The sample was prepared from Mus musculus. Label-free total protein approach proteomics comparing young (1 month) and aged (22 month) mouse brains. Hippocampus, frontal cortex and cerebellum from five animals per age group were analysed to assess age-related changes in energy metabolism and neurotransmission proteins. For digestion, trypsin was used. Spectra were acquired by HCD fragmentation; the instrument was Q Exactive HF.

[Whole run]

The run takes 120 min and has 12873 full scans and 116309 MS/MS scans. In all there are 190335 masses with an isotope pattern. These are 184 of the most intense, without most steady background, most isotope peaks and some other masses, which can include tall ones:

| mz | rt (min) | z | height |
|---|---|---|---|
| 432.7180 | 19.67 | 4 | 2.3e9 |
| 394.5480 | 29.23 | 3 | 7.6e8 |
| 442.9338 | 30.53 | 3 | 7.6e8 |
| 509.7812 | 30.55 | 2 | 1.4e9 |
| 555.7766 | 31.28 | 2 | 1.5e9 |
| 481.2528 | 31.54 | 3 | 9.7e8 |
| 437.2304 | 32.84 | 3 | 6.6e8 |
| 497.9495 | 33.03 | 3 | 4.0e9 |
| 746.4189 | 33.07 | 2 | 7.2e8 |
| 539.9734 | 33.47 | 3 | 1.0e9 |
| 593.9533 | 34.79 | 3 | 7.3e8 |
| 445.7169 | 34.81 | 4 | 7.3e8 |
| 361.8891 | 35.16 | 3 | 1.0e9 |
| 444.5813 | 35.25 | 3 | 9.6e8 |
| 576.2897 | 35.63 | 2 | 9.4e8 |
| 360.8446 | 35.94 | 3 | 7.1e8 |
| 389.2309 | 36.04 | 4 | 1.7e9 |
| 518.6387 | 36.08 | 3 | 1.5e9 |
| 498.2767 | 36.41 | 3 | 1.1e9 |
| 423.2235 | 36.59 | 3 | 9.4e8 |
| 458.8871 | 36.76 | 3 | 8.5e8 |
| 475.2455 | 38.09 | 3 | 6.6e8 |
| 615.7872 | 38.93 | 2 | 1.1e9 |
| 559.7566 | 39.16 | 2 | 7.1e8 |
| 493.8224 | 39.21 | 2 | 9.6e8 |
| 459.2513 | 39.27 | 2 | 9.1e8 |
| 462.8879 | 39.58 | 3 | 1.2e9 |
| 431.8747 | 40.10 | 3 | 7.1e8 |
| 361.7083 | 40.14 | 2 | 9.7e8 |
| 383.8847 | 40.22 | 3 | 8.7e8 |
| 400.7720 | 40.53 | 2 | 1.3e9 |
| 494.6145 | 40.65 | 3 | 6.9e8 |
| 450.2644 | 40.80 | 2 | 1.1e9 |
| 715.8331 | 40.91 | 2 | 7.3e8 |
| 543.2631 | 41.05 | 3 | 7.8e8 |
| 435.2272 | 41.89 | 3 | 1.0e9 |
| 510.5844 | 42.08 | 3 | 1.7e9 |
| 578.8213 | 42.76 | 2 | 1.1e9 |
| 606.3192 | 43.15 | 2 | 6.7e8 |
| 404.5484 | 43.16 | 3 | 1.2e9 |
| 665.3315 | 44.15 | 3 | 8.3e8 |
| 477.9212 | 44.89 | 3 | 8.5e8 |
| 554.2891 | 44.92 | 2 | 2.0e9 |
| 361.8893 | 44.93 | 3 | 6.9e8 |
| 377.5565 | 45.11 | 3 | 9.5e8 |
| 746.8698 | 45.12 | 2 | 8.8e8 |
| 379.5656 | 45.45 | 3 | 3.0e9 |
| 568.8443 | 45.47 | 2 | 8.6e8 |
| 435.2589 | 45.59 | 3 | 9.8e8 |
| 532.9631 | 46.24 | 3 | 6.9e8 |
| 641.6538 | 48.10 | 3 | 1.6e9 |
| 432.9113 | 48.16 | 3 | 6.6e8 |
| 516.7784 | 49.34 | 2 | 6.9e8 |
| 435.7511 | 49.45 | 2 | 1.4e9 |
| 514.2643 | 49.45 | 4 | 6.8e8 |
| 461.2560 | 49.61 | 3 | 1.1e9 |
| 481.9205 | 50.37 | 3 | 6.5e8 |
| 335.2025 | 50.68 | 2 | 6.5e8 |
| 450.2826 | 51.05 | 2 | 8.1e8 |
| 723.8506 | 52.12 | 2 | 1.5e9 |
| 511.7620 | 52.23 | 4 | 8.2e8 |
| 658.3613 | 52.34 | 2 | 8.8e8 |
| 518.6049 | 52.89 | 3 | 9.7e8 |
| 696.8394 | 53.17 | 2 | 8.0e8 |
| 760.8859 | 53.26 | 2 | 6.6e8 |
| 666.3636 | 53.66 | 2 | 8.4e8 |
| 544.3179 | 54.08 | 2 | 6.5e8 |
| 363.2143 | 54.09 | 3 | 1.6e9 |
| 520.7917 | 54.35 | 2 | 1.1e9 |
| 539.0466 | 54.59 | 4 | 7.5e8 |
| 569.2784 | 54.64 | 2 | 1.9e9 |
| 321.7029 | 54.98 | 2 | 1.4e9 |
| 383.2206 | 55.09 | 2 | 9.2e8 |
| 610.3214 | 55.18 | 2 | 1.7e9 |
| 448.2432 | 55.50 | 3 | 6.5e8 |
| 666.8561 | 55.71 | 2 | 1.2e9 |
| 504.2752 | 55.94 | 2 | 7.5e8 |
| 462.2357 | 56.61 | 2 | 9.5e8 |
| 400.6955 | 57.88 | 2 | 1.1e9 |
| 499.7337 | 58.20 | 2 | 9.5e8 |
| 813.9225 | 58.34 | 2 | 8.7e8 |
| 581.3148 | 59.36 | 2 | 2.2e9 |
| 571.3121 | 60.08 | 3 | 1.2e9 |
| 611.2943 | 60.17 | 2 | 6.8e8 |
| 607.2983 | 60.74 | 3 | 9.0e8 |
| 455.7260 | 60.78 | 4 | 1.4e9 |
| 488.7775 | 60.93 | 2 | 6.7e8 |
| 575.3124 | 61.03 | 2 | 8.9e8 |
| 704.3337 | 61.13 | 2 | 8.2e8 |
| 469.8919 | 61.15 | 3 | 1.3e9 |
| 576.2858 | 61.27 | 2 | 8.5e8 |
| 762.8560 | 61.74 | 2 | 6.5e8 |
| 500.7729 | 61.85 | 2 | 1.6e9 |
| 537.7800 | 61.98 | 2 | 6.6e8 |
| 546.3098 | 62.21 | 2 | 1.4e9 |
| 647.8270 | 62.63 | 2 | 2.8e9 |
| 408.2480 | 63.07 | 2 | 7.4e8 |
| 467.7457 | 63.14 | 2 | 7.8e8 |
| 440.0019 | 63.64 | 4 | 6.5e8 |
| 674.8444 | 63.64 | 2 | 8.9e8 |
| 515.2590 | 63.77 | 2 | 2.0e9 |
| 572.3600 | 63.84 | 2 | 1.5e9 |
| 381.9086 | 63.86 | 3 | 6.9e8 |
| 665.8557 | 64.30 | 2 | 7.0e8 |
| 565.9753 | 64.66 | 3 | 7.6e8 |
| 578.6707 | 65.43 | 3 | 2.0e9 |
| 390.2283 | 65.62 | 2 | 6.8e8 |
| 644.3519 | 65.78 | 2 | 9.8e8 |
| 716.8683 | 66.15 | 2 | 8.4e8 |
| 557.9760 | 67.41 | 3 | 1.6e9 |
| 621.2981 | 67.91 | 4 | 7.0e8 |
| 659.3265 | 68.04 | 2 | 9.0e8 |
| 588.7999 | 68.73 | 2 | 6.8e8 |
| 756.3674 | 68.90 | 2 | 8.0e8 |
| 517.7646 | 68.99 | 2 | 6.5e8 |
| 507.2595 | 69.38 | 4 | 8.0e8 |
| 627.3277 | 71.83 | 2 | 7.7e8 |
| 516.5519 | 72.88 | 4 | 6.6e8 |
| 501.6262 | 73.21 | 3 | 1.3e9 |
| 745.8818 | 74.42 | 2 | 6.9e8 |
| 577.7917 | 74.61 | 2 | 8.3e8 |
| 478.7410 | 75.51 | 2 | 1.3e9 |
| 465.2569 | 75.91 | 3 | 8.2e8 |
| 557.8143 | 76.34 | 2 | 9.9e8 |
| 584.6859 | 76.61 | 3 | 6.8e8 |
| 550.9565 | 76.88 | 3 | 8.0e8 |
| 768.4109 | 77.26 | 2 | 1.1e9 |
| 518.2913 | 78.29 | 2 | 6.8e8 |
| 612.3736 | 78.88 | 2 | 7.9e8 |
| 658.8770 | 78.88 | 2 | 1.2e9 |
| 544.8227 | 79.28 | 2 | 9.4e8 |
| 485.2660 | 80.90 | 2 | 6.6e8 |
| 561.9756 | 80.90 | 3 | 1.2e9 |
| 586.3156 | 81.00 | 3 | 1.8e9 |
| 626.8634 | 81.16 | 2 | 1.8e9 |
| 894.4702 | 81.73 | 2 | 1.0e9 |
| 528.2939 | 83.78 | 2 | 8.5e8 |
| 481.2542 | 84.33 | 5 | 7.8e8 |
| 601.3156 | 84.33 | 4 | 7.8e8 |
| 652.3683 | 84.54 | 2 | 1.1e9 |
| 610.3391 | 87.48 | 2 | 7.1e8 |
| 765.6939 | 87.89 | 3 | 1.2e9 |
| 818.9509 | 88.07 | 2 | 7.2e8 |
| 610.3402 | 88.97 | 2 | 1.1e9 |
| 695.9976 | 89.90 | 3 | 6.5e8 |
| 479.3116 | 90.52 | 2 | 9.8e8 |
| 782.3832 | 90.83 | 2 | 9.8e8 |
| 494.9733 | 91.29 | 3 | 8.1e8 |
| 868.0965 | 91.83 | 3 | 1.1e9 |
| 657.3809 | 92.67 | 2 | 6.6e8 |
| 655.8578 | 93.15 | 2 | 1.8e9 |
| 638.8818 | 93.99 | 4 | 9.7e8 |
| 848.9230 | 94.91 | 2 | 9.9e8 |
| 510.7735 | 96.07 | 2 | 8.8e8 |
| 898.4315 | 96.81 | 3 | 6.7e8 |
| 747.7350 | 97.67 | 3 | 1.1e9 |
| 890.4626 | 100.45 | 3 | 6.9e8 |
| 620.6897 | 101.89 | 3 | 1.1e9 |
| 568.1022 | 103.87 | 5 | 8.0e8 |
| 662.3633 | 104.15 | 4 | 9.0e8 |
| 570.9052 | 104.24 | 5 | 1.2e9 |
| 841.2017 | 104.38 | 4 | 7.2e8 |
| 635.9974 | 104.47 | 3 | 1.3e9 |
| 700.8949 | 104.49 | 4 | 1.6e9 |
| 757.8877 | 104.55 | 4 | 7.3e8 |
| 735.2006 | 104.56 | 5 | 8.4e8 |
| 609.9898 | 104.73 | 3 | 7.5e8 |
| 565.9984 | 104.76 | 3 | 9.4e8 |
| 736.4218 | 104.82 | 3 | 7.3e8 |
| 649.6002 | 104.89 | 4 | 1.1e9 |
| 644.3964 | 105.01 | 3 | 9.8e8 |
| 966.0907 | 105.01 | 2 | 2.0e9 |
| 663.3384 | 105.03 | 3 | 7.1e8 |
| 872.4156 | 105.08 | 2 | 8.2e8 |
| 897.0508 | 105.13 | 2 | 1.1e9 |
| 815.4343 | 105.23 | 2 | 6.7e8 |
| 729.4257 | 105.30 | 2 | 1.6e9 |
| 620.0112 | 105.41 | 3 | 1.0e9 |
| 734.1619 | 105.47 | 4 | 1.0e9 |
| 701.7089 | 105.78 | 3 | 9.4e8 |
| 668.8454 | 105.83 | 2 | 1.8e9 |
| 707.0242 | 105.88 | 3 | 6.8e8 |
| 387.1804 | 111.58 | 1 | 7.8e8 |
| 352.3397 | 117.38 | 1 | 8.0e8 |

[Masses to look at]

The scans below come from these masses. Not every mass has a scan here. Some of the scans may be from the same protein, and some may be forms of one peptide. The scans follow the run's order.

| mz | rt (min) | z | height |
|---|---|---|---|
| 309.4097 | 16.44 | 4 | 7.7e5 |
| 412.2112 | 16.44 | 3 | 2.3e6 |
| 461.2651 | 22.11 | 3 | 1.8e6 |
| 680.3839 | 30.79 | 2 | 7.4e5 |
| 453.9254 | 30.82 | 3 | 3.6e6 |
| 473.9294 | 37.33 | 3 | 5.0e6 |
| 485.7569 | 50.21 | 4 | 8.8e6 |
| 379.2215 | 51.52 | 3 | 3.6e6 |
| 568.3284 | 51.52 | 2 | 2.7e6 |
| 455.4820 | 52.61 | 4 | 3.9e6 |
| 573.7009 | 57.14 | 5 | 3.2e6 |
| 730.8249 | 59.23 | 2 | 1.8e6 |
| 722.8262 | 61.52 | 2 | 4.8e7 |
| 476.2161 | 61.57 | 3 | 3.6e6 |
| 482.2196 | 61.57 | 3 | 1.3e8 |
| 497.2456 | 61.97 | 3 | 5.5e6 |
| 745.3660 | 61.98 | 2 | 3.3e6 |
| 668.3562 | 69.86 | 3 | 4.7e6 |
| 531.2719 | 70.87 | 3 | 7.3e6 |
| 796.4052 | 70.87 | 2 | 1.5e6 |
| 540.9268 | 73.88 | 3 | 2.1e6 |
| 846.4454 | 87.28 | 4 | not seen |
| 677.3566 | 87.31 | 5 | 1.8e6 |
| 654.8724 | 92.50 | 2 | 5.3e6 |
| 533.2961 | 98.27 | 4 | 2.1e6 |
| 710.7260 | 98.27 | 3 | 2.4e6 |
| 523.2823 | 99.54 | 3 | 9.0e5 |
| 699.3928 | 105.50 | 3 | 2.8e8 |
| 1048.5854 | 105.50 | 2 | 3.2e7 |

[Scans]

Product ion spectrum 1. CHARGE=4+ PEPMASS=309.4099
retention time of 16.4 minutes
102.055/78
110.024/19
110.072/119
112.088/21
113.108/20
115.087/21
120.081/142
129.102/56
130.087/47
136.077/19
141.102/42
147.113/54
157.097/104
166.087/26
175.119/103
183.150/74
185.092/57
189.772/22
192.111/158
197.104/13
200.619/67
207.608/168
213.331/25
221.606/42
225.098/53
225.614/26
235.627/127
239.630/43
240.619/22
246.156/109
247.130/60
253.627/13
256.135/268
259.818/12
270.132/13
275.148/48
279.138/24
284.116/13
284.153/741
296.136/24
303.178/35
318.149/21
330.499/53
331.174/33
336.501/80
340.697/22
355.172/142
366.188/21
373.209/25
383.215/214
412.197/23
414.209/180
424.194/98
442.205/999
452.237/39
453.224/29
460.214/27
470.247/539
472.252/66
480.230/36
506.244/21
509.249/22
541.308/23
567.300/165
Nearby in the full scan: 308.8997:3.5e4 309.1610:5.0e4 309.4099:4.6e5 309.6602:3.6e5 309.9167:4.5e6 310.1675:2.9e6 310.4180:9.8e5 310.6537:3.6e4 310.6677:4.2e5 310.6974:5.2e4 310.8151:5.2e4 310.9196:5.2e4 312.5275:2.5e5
Explained peaks: 110.072 H immonium, 336.501 y8^3, 102.055 E immonium, 129.102 y1-H2O, 147.113 y1, 130.087 y1-NH3, 480.230 b8^2, 373.209 y3, 112.088 R-NH3 immonium
Candidate: NLDRPHEPEK (very likely)

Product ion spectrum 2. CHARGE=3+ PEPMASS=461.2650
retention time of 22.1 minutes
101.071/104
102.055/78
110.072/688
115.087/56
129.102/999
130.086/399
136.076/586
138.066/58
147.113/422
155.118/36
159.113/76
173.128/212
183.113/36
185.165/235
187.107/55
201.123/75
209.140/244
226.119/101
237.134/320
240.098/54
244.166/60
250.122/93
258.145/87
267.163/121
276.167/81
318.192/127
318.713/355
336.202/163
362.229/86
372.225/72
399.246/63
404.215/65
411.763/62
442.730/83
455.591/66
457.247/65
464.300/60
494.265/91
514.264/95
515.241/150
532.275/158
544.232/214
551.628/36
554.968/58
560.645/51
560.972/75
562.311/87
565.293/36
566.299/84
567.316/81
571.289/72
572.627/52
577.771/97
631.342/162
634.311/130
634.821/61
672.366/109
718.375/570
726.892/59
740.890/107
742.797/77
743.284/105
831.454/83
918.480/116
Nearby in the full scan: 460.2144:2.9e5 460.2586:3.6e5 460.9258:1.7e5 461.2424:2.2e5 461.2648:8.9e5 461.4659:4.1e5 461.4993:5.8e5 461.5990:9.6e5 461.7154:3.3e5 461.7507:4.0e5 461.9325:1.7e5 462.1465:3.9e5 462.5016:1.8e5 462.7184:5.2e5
Explained peaks: 129.102 y1-H2O, 110.072 H immonium, 718.375 y6, 147.113 y1, 130.086 y1-NH3, 237.134 b2, 209.140 a2, 173.128 internal-SI-CO, 336.202 b3, 631.342 y5, 532.275 y4, 515.241 y4-NH3, 318.192 b3-H2O, 267.163 b5-H2O^2, 918.480 y8, 101.071 Q immonium, 514.264 y4-H2O, 258.145 y2-H2O, 831.454 y7, 276.167 b5^2, 102.055 E immonium, 159.113 internal-SV-CO, 201.123 internal-SI, 455.591 p-NH3^3, 404.215 y3, 464.300 b4, 187.107 internal-SV, 183.113 internal-SI-H2O
Candidate: HVVKSISVQQEK (near certain)

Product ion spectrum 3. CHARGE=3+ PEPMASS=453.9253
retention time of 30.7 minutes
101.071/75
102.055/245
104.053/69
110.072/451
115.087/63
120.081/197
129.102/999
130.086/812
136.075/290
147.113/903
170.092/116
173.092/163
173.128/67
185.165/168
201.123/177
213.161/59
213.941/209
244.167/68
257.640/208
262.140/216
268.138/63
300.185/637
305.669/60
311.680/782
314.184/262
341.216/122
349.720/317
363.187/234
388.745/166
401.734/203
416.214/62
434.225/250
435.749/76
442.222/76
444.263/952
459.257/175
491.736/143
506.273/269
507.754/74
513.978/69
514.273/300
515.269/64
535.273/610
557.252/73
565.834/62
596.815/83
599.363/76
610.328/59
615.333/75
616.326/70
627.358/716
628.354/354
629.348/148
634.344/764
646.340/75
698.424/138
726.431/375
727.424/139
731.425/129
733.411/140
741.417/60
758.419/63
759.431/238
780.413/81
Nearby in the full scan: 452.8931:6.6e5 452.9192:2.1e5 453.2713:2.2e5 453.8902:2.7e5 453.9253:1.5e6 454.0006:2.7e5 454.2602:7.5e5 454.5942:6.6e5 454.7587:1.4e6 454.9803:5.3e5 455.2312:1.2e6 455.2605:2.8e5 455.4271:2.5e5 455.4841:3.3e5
Explained peaks: 129.102 y1-H2O, 147.113 y1, 130.086 y1-NH3, 634.344 y6, 627.358 b5, 535.273 y5, 726.431 b6, 514.273 b4, 314.184 b5^2, 434.225 y4, 363.187 y3, 262.140 y2, 257.640 b4^2, 201.123 internal-VT, 185.165 internal-LV-CO, 173.092 y3-H2O^2, 733.411 y7, 341.216 internal-QLV, 599.363 a5, 101.071 Q immonium, 616.326 y6-H2O, 173.128 internal-VT-CO, 268.138 y5^2, 565.834 y10^2, 416.214 y4-H2O, 305.669 b5-NH3^2, 610.328 b5-NH3, 213.161 internal-LV
Candidate: TQRQLVVTATDK (near certain)

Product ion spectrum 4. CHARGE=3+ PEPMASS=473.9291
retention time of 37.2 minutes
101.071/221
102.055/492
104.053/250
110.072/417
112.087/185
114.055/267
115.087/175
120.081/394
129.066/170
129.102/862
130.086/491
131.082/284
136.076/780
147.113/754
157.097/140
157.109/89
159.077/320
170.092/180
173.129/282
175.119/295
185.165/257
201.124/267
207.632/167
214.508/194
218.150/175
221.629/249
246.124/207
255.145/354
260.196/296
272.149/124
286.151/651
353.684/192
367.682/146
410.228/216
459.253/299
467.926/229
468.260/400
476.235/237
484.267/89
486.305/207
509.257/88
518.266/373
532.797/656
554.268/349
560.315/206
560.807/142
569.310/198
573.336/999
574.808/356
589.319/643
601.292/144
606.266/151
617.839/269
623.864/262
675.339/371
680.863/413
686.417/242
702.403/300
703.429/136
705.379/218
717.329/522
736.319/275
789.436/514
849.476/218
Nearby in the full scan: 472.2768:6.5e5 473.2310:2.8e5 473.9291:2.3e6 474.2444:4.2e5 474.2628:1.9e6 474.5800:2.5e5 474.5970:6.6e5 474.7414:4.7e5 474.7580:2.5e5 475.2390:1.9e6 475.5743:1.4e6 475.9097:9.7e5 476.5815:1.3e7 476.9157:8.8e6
Explained peaks: 573.336 y5, 136.076 Y immonium, 286.151 b4^2, 717.329 b5-NH3, 102.055 E immonium, 468.260 p-NH3^3, 518.266 b8^2, 574.808 b9^2, 255.145 y2-NH3, 554.268 b4-NH3, 175.119 y1, 221.629 b3^2, 686.417 y6, 467.926 p-H2O^3, 849.476 y7, 486.305 y4, 112.087 R-NH3 immonium, 367.682 b5^2, 157.109 b2^2, 509.257 b8-H2O^2
Candidate: RREEYISTLPR (near certain)

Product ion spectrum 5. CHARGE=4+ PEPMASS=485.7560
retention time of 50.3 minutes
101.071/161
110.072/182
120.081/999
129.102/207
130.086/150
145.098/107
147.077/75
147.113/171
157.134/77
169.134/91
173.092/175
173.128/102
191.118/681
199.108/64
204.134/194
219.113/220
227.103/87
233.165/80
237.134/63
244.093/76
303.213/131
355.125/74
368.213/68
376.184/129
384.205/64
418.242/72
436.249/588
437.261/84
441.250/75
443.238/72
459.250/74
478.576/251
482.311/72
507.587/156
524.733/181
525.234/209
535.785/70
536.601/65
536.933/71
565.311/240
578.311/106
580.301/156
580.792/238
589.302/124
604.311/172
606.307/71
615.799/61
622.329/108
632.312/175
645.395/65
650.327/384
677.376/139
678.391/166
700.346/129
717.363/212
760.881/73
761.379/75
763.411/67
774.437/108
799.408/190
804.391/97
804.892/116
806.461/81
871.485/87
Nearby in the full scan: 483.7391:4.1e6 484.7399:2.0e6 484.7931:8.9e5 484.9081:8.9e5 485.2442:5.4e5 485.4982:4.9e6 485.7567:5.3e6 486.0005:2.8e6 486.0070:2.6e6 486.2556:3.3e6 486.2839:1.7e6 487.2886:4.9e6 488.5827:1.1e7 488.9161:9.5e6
Explained peaks: 120.081 F immonium, 191.118 a2, 650.327 b6, 565.311 y4, 580.792 y9-NH3^2, 219.113 b2, 129.102 y1-H2O, 632.312 b6-H2O, 147.113 y1, 678.391 y5, 101.071 Q immonium, 580.301 y9-H2O^2, 130.086 y1-NH3, 303.213 y2, 376.184 internal-LFD, 589.302 y9^2, 622.329 a6, 806.461 y6, 244.093 internal-QD, 459.250 y7-NH3^2, 418.242 y3, 763.411 b7
Candidate: AFRSSTIQDQQLFDRK (near certain)

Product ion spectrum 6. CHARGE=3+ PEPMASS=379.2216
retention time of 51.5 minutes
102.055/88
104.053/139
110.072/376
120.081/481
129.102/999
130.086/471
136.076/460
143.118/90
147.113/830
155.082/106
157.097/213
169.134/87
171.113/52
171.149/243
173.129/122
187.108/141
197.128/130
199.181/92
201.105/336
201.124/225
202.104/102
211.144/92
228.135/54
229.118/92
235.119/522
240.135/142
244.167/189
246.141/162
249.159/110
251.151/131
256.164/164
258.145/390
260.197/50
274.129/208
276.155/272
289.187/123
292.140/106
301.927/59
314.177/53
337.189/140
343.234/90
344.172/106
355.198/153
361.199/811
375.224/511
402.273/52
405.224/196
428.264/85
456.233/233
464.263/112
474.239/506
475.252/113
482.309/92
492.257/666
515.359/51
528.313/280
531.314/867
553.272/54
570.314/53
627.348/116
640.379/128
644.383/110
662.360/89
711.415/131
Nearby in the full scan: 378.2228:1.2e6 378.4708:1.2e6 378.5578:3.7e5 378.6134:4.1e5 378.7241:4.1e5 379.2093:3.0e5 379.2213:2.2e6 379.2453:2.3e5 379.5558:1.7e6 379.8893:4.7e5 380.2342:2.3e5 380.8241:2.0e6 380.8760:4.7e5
Explained peaks: 129.102 y1-H2O, 531.314 y5, 147.113 y1, 492.257 b5, 235.119 b2, 375.224 y3, 130.086 y1-NH3, 258.145 y2-H2O, 110.072 H immonium, 276.155 y2, 201.124 internal-LS, 157.097 internal-GV, 274.129 b3-H2O, 405.224 b4, 256.164 internal-GVV, 355.198 internal-PGLS, 173.129 internal-LS-CO, 464.263 a5, 292.140 b3, 155.082 internal-PG, 229.118 internal-VE, 143.118 internal-GL-CO, 662.360 b7, 102.055 E immonium, 171.113 internal-GL
Candidate: HPGLSIGVVEK (near certain)

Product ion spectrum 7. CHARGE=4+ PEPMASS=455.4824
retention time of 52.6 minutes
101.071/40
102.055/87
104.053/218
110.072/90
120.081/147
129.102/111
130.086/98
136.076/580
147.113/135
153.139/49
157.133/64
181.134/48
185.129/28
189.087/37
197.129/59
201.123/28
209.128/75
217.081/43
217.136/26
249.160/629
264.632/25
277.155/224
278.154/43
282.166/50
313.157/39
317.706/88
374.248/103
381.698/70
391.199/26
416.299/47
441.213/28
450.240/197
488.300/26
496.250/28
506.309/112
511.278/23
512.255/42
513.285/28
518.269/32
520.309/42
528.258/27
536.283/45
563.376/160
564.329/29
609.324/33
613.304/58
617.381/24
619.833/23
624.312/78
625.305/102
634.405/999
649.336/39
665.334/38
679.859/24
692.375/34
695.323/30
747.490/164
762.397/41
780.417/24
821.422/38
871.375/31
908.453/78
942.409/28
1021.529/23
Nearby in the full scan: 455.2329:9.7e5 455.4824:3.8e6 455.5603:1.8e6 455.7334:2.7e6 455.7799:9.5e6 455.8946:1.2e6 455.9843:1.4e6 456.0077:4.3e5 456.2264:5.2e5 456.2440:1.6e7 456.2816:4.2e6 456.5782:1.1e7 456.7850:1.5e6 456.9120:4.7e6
Explained peaks: 136.076 Y immonium, 104.053 M immonium, 147.113 y1, 129.102 y1-H2O, 130.086 y1-NH3, 110.072 H immonium, 102.055 E immonium, 908.453 y7, 282.166 y4^2, 821.422 y6, 692.375 y5, 679.859 y11^2, 511.278 y8^2, 1021.529 y8
Candidate: MSEIHTVLSEEPRYK (near certain)

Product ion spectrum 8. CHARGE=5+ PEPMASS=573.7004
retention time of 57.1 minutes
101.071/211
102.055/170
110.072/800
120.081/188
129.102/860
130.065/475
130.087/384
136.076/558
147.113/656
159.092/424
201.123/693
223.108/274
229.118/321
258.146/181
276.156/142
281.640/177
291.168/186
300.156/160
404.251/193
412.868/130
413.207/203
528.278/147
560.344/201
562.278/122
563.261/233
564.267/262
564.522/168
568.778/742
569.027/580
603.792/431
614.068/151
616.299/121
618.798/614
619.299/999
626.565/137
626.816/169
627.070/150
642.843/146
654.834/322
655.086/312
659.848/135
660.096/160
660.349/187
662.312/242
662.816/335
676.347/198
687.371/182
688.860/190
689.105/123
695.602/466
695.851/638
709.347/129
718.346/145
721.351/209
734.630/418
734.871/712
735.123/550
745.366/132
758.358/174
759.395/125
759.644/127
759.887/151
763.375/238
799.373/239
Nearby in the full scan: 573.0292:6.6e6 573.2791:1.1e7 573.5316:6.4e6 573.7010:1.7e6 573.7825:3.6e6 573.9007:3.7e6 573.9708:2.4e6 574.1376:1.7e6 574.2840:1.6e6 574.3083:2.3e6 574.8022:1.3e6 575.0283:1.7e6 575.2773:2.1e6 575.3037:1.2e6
Explained peaks: 129.102 y1-H2O, 110.072 H immonium, 201.123 a2, 147.113 y1, 136.076 Y immonium, 130.087 y1-NH3, 229.118 b2, 101.071 Q immonium, 660.349 b6-H2O, 258.146 internal-SGI, 102.055 E immonium, 300.156 b3, 642.843 y11^2, 759.395 y13-NH3^2, 616.299 b12^2
Candidate: DLALHQTGHNSGVIHSGIYYKPESLK (toss-up)

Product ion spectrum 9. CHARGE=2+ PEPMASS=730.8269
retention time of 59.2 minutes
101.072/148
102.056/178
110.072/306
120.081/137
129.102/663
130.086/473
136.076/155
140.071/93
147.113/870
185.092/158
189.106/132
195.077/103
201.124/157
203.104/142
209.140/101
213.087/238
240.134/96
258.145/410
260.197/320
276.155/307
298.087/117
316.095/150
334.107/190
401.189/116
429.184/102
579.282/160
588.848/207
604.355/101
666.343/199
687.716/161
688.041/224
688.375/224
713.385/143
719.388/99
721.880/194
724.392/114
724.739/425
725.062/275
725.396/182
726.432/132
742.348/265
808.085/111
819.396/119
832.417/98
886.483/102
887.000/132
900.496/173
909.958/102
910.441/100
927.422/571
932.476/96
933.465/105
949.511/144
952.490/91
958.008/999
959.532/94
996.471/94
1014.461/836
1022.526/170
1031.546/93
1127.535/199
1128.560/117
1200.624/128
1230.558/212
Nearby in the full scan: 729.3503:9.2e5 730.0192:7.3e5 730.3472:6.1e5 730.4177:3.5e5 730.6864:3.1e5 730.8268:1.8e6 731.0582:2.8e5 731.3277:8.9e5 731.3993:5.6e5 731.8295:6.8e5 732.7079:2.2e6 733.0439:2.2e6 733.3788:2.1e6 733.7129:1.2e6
Explained peaks: 147.113 y1, 1014.461 y9, 129.102 y1-H2O, 927.422 y8, 130.086 y1-NH3, 258.145 internal-LSG, 260.197 y2, 742.348 y6, 213.087 b2-H2O, 1230.558 y11, 1127.535 y10, 334.107 b3, 102.056 a1, 579.282 y5, 136.076 Y immonium, 316.095 b3-H2O, 101.072 Q immonium, 203.104 a2, 429.184 b4-H2O, 240.134 internal-LSG-H2O
Candidate: ETCLSGQYCTDIK (near certain)

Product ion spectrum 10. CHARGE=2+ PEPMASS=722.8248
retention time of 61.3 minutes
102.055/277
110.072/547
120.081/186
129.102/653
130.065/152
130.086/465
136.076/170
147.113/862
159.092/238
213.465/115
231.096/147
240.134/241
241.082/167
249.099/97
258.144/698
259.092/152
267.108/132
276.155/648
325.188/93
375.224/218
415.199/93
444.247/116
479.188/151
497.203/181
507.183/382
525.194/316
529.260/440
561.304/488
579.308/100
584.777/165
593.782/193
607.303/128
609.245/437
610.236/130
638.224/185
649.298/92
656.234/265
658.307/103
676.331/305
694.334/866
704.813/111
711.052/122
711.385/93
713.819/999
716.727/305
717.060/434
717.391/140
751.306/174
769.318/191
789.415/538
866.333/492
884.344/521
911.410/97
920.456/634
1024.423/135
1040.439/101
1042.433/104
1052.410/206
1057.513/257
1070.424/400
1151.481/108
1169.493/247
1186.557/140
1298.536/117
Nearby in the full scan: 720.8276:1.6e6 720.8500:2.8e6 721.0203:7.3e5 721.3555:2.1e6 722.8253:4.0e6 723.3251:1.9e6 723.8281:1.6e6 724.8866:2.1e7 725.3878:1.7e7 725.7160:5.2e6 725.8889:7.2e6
Explained peaks: 713.819 p-H2O^2, 147.113 y1, 258.144 y2-H2O, 129.102 y1-H2O, 276.155 y2, 920.456 y7, 110.072 H immonium, 789.415 y6, 884.344 b7, 866.333 b7-H2O, 561.304 y4, 130.086 y1-NH3, 529.260 y8^2, 1070.424 b8, 507.183 b4-H2O, 525.194 b4, 676.331 y5, 102.055 a1, 656.234 b5, 1057.513 y8, 1169.493 b9, 159.092 W immonium, 375.224 y3, 1052.410 b8-H2O, 593.782 y9^2, 769.318 b6, 638.224 b5-H2O, 497.203 a4, 751.306 b6-H2O, 241.082 b2-H2O, 584.777 y9-H2O^2, 259.092 b2, 231.096 a2, 1186.557 y9, 267.108 internal-EH, 1298.536 b10, 1151.481 b9-H2O, 1042.433 a8, 658.307 y10^2, 249.099 internal-EH-H2O, 415.199 internal-IDW, 649.298 y10-H2O^2
Candidate: EEEHMIDWVEK (near certain)

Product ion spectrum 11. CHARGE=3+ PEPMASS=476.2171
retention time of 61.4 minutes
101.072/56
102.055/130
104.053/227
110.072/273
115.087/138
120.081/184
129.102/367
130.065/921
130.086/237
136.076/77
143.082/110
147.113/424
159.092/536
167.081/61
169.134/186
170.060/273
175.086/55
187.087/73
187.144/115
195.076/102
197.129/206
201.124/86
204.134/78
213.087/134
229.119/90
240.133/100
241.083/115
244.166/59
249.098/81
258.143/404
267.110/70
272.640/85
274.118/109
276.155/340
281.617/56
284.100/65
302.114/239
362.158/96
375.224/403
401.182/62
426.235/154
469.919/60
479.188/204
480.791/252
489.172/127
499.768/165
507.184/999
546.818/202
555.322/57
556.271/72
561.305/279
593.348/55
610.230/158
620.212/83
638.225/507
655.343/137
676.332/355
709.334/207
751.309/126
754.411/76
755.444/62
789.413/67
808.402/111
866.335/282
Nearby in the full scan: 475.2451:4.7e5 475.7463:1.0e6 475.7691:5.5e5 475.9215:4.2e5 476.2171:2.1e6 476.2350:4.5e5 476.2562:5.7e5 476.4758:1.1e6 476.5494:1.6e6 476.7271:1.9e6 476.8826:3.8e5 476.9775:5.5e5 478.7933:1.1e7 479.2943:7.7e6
Explained peaks: 507.184 b4, 159.092 W immonium, 638.225 b5, 147.113 y1, 258.143 y2-H2O, 375.224 y3, 129.102 y1-H2O, 676.332 y5, 276.155 y2, 866.335 b7, 561.305 y4, 110.072 H immonium, 302.114 internal-DW, 130.086 y1-NH3, 104.053 M immonium, 479.188 a4, 610.230 a5, 102.055 a1, 489.172 b4-H2O, 751.309 b6, 241.083 b2-H2O, 274.118 internal-DW-CO, 229.119 internal-ID, 201.124 internal-ID-CO, 272.640 y4-NH3^2, 620.212 b5-H2O, 249.098 internal-E(-h2o)H, 789.413 y6, 401.182 internal-DWV
Candidate: EEE(-h2o)HMIDWVEK (long shot) or EE(-h2o)EHMIDWVEK (long shot) or E(-h2o)EEHMIDWVEK (long shot)
These differ only in where the modification sits.

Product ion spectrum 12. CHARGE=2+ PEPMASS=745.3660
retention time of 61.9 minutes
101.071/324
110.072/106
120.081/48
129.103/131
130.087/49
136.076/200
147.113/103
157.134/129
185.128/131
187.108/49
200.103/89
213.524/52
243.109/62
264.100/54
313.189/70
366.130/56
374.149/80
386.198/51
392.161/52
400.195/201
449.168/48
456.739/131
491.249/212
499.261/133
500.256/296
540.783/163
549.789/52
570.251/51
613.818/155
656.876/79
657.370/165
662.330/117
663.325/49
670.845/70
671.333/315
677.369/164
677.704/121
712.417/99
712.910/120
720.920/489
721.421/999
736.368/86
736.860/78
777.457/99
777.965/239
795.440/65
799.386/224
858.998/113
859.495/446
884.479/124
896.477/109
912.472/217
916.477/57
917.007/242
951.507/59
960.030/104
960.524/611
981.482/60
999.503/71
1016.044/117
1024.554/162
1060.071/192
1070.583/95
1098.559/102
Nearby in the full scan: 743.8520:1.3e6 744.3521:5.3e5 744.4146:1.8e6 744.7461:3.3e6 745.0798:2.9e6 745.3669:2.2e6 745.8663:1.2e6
Explained peaks: 101.071 Q immonium, 500.256 b8^2, 799.386 b6, 912.472 b7, 491.249 b8-H2O^2, 400.195 b6^2, 136.076 Y immonium, 540.783 b9-H2O^2, 613.818 b10^2, 499.261 b4, 456.739 b7^2, 884.479 a7, 662.330 b5, 110.072 H immonium, 1098.559 b9, 1070.583 a9, 736.368 p-H2O^2, 374.149 y3-H2O, 736.860 p-NH3^2, 999.503 b8, 670.845 b11^2, 981.482 b8-H2O, 264.100 y2, 392.161 y3, 549.789 b9^2
Candidate: NRLDYHISVQNM (near certain)

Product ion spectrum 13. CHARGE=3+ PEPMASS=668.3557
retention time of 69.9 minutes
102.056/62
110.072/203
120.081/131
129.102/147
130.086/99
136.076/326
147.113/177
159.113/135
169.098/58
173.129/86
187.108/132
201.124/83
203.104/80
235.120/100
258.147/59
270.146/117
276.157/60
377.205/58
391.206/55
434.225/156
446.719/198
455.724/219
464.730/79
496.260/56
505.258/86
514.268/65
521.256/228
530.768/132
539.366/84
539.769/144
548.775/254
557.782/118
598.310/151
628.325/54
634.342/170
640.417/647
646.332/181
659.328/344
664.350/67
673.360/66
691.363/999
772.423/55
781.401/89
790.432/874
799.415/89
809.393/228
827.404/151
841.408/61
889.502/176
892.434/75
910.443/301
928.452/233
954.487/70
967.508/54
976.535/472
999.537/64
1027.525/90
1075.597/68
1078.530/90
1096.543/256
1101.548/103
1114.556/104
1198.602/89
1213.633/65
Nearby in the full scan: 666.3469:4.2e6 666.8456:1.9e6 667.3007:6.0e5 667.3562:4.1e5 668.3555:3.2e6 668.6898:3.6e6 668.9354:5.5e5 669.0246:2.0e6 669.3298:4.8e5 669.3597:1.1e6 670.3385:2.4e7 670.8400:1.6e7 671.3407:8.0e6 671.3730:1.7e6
Explained peaks: 691.363 y7, 790.432 y8, 976.535 y10, 136.076 Y immonium, 910.443 b8-H2O, 1096.543 b10-H2O, 548.775 b10-H2O^2, 928.452 b8, 521.256 y5, 809.393 b7-H2O, 455.724 b8-H2O^2, 646.332 b6-H2O, 147.113 y1, 889.502 y9, 634.342 y6, 434.225 y4, 598.310 b11-H2O^2, 827.404 b7, 129.102 y1-H2O, 159.113 internal-VS-CO, 187.108 internal-VS, 557.782 b10^2, 1114.556 b10, 130.086 y1-NH3, 1027.525 b9, 799.415 a7, 505.258 b9-H2O^2, 173.129 internal-TV-CO, 201.124 internal-TV, 464.730 b8^2, 1075.597 y11, 664.350 b6, 673.360 y7-H2O, 514.268 b9^2, 1213.633 b11, 102.056 a1, 276.157 y2, 258.147 y2-H2O, 169.098 internal-VS-H2O, 377.205 y3, 772.423 y8-H2O
Candidate: EPRPPSYTVSVVGLSGTEK (near certain)

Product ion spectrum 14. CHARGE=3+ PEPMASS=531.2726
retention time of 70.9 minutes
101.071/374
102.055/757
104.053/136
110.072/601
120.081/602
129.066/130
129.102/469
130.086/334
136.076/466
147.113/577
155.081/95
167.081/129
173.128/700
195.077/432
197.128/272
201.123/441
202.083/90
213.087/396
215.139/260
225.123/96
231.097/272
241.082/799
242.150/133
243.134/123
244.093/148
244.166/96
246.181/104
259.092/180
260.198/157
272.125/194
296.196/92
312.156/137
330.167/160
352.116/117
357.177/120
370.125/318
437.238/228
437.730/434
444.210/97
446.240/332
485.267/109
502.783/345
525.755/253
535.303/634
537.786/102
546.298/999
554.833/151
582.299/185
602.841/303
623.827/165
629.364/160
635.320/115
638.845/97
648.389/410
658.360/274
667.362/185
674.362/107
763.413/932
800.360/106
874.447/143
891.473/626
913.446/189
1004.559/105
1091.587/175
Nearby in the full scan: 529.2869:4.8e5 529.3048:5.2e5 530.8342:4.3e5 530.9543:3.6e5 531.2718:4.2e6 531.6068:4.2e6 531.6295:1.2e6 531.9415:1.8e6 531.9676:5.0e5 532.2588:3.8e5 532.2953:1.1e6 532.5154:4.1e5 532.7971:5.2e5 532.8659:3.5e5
Explained peaks: 546.298 y9^2, 763.413 y6, 241.082 b2-H2O, 102.055 a1, 173.128 internal-LS-CO, 535.303 y4, 891.473 y7, 147.113 y1, 129.102 y1-H2O, 201.123 internal-LS, 437.730 y7-NH3^2, 648.389 y5, 101.071 Q immonium, 502.783 y8^2, 130.086 y1-NH3, 446.240 y7^2, 370.125 b3-H2O, 602.841 y10^2, 658.360 y11-H2O^2, 231.097 a2, 197.128 internal-IT-H2O, 215.139 internal-IT, 437.238 y7-H2O^2, 667.362 y11^2, 259.092 b2, 1091.587 y9, 330.167 internal-ELS, 244.093 internal-QD, 874.447 y7-NH3, 312.156 internal-ELS-H2O, 104.053 M immonium, 242.150 internal-LQ, 243.134 internal-EL, 357.177 internal-LQD, 1004.559 y8, 537.786 y9-NH3^2, 444.210 internal-SLQD, 225.123 internal-EL-H2O
Candidate: EEELSLQDITMRK (near certain)

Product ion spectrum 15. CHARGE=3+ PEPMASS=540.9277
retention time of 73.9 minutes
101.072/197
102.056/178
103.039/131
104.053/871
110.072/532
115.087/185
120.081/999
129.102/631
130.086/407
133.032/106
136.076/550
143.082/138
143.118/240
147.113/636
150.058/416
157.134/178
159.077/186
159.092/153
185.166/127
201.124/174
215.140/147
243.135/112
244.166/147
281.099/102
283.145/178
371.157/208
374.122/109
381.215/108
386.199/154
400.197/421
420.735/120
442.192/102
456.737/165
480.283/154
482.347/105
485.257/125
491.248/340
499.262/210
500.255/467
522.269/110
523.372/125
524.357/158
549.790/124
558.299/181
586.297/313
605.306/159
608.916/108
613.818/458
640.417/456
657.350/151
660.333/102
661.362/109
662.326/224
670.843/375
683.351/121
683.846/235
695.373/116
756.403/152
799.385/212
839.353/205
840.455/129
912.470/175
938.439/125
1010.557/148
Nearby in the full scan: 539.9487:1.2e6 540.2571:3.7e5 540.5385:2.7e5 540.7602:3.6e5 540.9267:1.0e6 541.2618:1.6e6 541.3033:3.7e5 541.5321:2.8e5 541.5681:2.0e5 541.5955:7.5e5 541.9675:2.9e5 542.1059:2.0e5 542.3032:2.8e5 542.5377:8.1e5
Against scan 12, this peptide measures about 131.04 Da heavier. Shared peaks include that scan's b6, b6^2, b7, b7^2, b8^2, b9^2, b10^2 and b11^2.
Explained peaks: 104.053 M immonium, 136.076 Y immonium, 110.072 H immonium, 500.255 b8^2, 613.818 b10^2, 400.197 b6^2, 150.058 y1, 670.843 b11^2, 491.248 b8-H2O^2, 662.326 b5, 799.385 b6, 499.262 b4, 101.072 Q immonium, 912.470 b7, 456.737 b7^2, 605.306 b10-NH3^2, 549.790 b9^2, 281.099 y2
Candidate: NRLDYHISVQNMM (near certain)

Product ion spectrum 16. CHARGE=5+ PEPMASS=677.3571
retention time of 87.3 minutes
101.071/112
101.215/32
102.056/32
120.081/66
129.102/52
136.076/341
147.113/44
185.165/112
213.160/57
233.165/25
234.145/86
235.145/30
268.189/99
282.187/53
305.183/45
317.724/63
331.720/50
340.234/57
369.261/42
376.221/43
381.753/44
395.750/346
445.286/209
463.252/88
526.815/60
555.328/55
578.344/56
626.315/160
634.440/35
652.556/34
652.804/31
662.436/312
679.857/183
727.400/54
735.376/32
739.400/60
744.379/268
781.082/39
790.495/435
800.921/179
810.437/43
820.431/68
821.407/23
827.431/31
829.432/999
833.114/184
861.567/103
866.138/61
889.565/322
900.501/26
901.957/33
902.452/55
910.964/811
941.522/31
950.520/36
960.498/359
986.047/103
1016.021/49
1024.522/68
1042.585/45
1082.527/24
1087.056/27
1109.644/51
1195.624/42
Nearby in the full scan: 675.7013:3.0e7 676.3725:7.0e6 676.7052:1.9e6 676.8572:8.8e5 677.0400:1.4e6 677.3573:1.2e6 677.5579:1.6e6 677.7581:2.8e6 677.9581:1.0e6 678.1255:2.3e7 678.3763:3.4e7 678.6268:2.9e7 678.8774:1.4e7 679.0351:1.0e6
Explained peaks: 136.076 Y immonium, 445.286 b4-H2O, 101.071 Q immonium, 120.081 F immonium, 727.400 y12^2, 129.102 y1-H2O, 147.113 y1, 102.056 E immonium, 1087.056 y18^2, 1082.527 b18^2
Candidate: IHVIEQTEFIDDQTFLPHRSTNLQPYIK (toss-up) or M(ox)LPEPSLFSTVQLYRQSSKLYSSIFTGASK at M+1 (long shot)
More than one peptide fits the precursor and some of the fragments.

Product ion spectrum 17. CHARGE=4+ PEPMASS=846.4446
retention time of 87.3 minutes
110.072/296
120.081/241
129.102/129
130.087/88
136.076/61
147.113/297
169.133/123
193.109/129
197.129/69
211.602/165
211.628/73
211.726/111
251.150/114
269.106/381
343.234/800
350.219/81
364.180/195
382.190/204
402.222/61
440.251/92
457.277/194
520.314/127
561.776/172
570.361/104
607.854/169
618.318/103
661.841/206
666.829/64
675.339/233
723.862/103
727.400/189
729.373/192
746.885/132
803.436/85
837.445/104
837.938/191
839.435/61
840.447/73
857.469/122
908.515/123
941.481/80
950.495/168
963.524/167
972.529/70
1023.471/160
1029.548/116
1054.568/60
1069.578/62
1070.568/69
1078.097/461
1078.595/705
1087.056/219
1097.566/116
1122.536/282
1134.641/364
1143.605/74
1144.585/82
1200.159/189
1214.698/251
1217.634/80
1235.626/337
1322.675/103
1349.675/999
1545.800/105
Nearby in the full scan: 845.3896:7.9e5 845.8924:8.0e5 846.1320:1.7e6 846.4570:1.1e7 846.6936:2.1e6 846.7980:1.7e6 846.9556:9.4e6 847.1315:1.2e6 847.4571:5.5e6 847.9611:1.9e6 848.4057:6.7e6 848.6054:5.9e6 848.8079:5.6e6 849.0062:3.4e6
Explained peaks: 147.113 y1, 110.072 H immonium, 120.081 F immonium, 1087.056 y18^2, 727.400 y12^2, 950.495 b8, 963.524 y16-NH3^2, 129.102 y1-H2O, 520.314 y4, 857.469 y14^2, 1029.548 y17^2, 1097.566 b9, 251.150 b2, 130.087 y1-NH3, 803.436 b7-H2O, 350.219 b3, 1143.605 y19^2, 136.076 Y immonium, 402.222 b7-H2O^2
Candidate: IHVIEQTEFIDDQTFLPHRSTNLQPYIK (very likely)
Likely interfering peptide: MGVGRLDMYVLNPVK/2 at m/z 846.45, with 343.234 y3, 457.277 y4, 570.361 y5, 729.373 b7, 1023.471 b9, 1235.626 b11, 1349.675 b12, 1545.800 b14

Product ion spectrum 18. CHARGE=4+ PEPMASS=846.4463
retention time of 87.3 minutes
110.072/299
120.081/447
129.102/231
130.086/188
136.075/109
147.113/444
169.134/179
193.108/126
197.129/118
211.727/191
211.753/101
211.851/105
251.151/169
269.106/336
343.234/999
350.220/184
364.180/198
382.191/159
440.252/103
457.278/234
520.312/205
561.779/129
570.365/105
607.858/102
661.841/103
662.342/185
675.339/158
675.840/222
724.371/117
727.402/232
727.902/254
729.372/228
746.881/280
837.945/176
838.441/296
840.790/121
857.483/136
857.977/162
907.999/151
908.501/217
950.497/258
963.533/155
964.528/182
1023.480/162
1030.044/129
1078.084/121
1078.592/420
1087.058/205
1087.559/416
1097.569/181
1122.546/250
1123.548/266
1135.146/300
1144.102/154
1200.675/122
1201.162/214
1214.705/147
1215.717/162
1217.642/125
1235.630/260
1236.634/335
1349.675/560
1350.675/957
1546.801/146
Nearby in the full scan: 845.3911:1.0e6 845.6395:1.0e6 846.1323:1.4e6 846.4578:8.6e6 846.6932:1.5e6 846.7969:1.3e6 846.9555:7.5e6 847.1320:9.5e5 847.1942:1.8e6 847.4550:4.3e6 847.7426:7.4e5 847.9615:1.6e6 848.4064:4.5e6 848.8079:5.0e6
Same precursor as scan 17 and at about the same time. Shared peaks include that scan's b3, b8, b9, y1, y4, y12^2, y14^2 and y18^2.
Explained peaks: 120.081 F immonium, 147.113 y1, 1087.559 y18^2 13C, 110.072 H immonium, 950.497 b8, 727.902 y12^2 13C, 727.402 y12^2, 129.102 y1-H2O, 908.501 y15^2 13C, 1087.058 y18^2, 520.312 y4, 130.086 y1-NH3, 350.220 b3, 1097.569 b9, 251.151 b2, 857.977 y14^2 13C, 907.999 y15^2, 857.483 y14^2, 136.075 Y immonium
Candidate: IHVIEQTEFIDDQTFLPHRSTNLQPYIK (very likely)
Likely interfering peptide: MGVGRLDMYVLNPVK/2 at m/z 846.45, with 343.234 y3, 457.278 y4, 570.365 y5, 729.372 b7, 963.533 y8, 1023.480 b9, 1122.546 b10, 1235.630 b11, 1349.675 b12

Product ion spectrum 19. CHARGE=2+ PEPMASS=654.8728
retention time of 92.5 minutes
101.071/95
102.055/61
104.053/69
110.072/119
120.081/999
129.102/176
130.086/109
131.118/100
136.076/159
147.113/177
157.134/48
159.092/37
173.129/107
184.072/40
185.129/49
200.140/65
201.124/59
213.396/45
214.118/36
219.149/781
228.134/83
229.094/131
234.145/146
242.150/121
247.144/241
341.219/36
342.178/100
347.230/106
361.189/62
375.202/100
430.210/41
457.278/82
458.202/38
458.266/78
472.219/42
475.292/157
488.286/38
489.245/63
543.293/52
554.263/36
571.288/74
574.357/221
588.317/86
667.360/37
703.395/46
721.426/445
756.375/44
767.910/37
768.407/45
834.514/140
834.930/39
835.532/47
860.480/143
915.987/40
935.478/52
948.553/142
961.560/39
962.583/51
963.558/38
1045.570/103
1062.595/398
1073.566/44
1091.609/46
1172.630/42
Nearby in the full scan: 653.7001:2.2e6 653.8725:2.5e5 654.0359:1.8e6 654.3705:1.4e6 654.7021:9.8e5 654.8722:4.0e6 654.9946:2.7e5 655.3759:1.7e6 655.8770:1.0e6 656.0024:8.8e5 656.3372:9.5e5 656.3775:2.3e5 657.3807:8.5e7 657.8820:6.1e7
Explained peaks: 120.081 F immonium, 219.149 a2, 721.426 y6, 1062.595 y9, 247.144 b2, 574.357 y5, 147.113 y1, 129.102 y1-H2O, 475.292 y4, 234.145 y2, 948.553 y8, 834.514 y7, 229.094 internal-NN, 242.150 internal-QL, 130.086 y1-NH3, 173.129 internal-LS-CO, 347.230 y3, 1045.570 y9-NH3, 375.202 internal-NLF, 342.178 internal-NNL, 101.071 Q immonium, 588.317 b5, 228.134 internal-NL, 457.278 y4-H2O, 458.266 y4-NH3, 571.288 b5-NH3, 200.140 internal-NL-CO, 489.245 internal-NNLF, 361.189 b3, 201.124 internal-LS, 488.286 internal-LFVQ, 458.202 b4-NH3, 341.219 internal-VQL, 214.118 internal-VN
Candidate: FVNNLFVQLSK (near certain)

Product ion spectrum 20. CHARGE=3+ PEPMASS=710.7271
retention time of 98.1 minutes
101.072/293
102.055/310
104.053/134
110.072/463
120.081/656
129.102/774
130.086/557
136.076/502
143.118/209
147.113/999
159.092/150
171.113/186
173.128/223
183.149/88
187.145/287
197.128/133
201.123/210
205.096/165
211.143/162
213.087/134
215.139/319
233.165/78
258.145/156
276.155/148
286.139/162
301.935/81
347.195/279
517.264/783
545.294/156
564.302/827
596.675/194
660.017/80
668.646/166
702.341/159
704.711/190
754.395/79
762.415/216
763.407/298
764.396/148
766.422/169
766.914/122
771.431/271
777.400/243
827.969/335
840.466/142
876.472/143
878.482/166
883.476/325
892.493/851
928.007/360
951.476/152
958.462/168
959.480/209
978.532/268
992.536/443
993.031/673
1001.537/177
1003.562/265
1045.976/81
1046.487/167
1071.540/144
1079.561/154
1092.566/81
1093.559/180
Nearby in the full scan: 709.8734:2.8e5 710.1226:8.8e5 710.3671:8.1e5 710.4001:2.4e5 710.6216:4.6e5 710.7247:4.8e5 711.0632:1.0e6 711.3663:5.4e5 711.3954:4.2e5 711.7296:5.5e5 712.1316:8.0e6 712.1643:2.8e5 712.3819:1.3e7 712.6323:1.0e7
Explained peaks: 147.113 y1, 892.493 b15^2, 564.302 b9^2, 129.102 y1-H2O, 993.031 b17^2 13C, 120.081 F immonium, 130.086 y1-NH3, 992.536 b17^2, 928.007 b16^2, 827.969 b14^2, 215.139 internal-TL, 102.055 E immonium, 187.145 internal-TL-CO, 347.195 y3, 771.431 b13^2, 1003.562 y9, 777.400 y7, 173.128 internal-LS-CO, 762.415 b13-H2O^2, 201.123 internal-LS, 596.675 y15^3, 211.143 internal-IP, 258.145 y2-H2O, 276.155 y2, 197.128 internal-TL-H2O, 183.149 internal-IP-CO
Candidate: INDRRIPFDLLSTLEAEK (very likely)

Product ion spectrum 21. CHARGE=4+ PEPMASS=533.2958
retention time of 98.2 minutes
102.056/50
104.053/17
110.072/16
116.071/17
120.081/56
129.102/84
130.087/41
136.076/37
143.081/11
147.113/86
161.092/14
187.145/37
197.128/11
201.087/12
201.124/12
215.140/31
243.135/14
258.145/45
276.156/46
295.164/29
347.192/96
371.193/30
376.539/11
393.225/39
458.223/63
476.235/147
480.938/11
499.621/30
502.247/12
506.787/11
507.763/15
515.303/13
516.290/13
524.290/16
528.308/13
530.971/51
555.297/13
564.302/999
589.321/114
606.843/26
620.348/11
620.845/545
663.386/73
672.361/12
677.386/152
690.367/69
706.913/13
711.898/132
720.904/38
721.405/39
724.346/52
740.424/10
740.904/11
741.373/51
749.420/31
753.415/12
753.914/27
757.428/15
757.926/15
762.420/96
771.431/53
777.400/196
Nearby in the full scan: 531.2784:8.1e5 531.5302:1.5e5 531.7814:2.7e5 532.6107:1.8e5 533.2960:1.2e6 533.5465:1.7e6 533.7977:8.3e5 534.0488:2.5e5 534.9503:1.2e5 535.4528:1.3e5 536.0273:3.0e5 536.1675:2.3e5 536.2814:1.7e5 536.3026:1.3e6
The same neutral mass as scan 20, in a different charge state and at about the same time. Recurring here: that scan's b9^2, b13^2, y1, y2, y3 and y7.
Explained peaks: 564.302 b9^2, 620.845 b10^2, 777.400 y7, 677.386 b11^2, 476.235 y4, 711.898 b12-H2O^2, 589.321 y5, 347.192 y3, 762.420 b13-H2O^2, 147.113 y1, 129.102 y1-H2O, 690.367 y6, 458.223 y4-H2O, 120.081 F immonium, 771.431 b13^2, 102.056 E immonium, 276.156 y2, 258.145 y2-H2O, 130.087 y1-NH3, 721.405 b12^2 13C, 720.904 b12^2, 187.145 internal-TL-CO, 215.140 internal-TL, 295.164 y5^2, 243.135 internal-LE, 555.297 b9-H2O^2, 201.124 internal-LS, 672.361 y6-H2O, 201.087 internal-EA, 376.539 b9^3, 506.787 b8^2, 480.938 b12^3, 197.128 internal-TL-H2O
Candidate: INDRRIPFDLLSTLEAEK (near certain)

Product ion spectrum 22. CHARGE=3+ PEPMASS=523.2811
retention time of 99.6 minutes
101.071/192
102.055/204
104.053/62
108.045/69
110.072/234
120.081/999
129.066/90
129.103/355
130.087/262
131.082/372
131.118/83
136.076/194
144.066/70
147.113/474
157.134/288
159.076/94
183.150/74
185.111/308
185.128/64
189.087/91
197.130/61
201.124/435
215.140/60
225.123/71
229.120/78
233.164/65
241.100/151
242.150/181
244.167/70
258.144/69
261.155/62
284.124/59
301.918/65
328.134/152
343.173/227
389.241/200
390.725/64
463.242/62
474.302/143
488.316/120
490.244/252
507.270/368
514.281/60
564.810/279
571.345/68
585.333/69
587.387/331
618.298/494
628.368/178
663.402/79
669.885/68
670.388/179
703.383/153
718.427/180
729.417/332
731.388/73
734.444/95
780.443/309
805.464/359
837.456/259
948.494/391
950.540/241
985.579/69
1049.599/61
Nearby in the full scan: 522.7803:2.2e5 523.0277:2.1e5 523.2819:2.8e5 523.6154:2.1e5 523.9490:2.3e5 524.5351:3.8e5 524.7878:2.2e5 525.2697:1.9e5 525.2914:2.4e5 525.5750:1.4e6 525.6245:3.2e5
Explained peaks: 120.081 F immonium, 618.298 b5, 147.113 y1, 129.103 y1-H2O, 587.387 y5, 130.087 y1-NH3, 837.456 y7, 490.244 b4, 950.540 y8, 343.173 b3, 102.055 E immonium, 389.241 y3, 101.071 Q immonium, 488.316 y4, 734.444 y6, 731.388 b6, 258.144 y2-H2O, 463.242 internal-LCFV
Candidate: RADFQLCFVVLEK (near certain)

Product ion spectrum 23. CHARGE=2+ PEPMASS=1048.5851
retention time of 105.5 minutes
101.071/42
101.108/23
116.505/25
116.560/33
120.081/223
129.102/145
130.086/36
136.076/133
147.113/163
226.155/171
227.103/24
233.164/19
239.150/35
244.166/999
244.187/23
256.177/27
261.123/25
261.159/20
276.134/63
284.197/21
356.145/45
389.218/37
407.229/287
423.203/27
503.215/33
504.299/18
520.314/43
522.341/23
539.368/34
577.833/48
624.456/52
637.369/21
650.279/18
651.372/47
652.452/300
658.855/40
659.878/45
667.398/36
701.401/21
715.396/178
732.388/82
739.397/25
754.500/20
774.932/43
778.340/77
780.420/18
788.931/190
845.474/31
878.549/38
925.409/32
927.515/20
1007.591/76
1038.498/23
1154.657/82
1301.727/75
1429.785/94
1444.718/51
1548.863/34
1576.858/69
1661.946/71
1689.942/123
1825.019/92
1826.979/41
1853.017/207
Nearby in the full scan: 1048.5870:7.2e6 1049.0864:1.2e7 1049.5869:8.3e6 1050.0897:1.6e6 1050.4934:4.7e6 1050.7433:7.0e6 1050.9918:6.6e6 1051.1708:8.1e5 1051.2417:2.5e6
Explained peaks: 244.166 y2, 652.452 b6, 407.229 y3, 120.081 F immonium, 1853.017 b15, 788.931 b13^2, 715.396 b12^2, 226.155 y2-H2O, 147.113 y1, 129.102 y1-H2O, 136.076 Y immonium, 1689.942 b14, 1429.785 b12, 1825.019 a15, 1154.657 b10, 778.340 internal-PEEFFQ, 1007.591 b9, 1301.727 b11, 1661.946 a14, 1576.858 b13, 276.134 internal-FQ, 624.456 a6, 1444.718 y11, 577.833 b10^2, 651.372 b11^2, 356.145 internal-PEE, 520.314 y4, 101.071 Q immonium, 878.549 b8, 389.218 y3-H2O, 130.086 y1-NH3, 239.150 b2-NH3, 1548.863 a13, 539.368 b5, 503.215 internal-PEEF, 845.474 b14^2, 423.203 internal-FFQ, 256.177 b2, 261.123 internal-YP, 227.103 internal-PE, 101.108 K immonium, 522.341 b5-NH3, 284.197 internal-LGL, 261.159 internal-FL, 233.164 internal-FL-CO, 780.420 b13-NH3^2, 650.279 internal-PEEFF, 504.299 b9^2
Candidate: VRLGLIPEEFFQFLYPK (near certain)

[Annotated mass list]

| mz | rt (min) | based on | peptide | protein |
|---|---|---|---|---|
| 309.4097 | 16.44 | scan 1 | NLDRPHEPEK | Wasf1 |
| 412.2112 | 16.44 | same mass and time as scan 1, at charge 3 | NLDRPHEPEK | Wasf1 |
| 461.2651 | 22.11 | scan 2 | HVVKSISVQQEK | Atp5pb |
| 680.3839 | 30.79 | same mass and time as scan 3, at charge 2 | TQRQLVVTATDK | Arhgap5 |
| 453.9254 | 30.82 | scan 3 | TQRQLVVTATDK | Arhgap5 |
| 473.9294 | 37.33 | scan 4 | RREEYISTLPR | Arhgap5 |
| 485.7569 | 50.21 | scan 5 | AFRSSTIQDQQLFDRK | Wasf1 |
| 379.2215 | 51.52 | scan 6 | HPGLSIGVVEK | L2hgdh |
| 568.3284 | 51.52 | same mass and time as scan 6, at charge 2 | HPGLSIGVVEK | L2hgdh |
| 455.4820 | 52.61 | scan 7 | MSEIHTVLSEEPRYK | Arhgap5 |
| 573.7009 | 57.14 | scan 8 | DLALHQTGHNSGVIHSGIYYKPESLK (uncertain) | L2hgdh, if the peptide is right |
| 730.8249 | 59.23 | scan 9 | ETCLSGQYCTDIK | Arhgap5 |
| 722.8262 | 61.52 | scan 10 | EEEHMIDWVEK | Atp5pb |
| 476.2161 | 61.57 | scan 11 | EEE(-h2o)HMIDWVEK (site uncertain) | Atp5pb |
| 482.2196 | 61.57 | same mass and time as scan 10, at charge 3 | EEEHMIDWVEK | Atp5pb |
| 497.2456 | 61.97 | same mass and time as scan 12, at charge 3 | NRLDYHISVQNM | Atp5pb |
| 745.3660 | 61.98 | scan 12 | NRLDYHISVQNM | Atp5pb |
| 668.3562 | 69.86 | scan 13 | EPRPPSYTVSVVGLSGTEK | Arhgap5 |
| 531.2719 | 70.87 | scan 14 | EEELSLQDITMRK | Wasf1 |
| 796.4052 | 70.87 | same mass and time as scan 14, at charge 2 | EEELSLQDITMRK | Wasf1 |
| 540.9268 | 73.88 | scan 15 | NRLDYHISVQNMM | Atp5pb |
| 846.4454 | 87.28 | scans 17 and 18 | IHVIEQTEFIDDQTFLPHRSTNLQPYIK | Arhgap5 |
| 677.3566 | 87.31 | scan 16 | IHVIEQTEFIDDQTFLPHRSTNLQPYIK (only a guess) | Arhgap5, if the peptide is right |
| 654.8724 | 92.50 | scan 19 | FVNNLFVQLSK | Arhgap5 |
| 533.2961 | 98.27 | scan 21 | INDRRIPFDLLSTLEAEK | Arhgap5 |
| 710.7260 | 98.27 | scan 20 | INDRRIPFDLLSTLEAEK | Arhgap5 |
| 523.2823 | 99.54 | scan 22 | RADFQLCFVVLEK | Arhgap5 |
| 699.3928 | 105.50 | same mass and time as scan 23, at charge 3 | VRLGLIPEEFFQFLYPK | Atp5pb |
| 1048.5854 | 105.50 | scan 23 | VRLGLIPEEFFQFLYPK | Atp5pb |

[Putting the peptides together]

- Scans 1, 5 and 14: 3 peptides of Actin-binding protein WASF1 (Wasf1, Q8R5H6). These scans cover residues 87-115 and 183-192 of its 559 residues.
- Scans 2, 10, 11, 12, 15 and 23: 5 peptides of ATP synthase peripheral stalk subunit b, mitochondrial (Atp5pb, Q9CQQ7). These scans cover residues 54-70, 195-207 and 211-233 of its 256 residues.
- Scans 3, 4, 7, 9, 13, 17, 18, 19, 20, 21 and 22: 9 peptides of Rho GTPase-activating protein 5 (Arhgap5, P97393). These scans cover residues 7-25, 90-117, 179-189, 264-275, 334-344, 371-383, 395-412, 515-529 and 555-567 of its 1503 residues. Scan 16 may belong here too.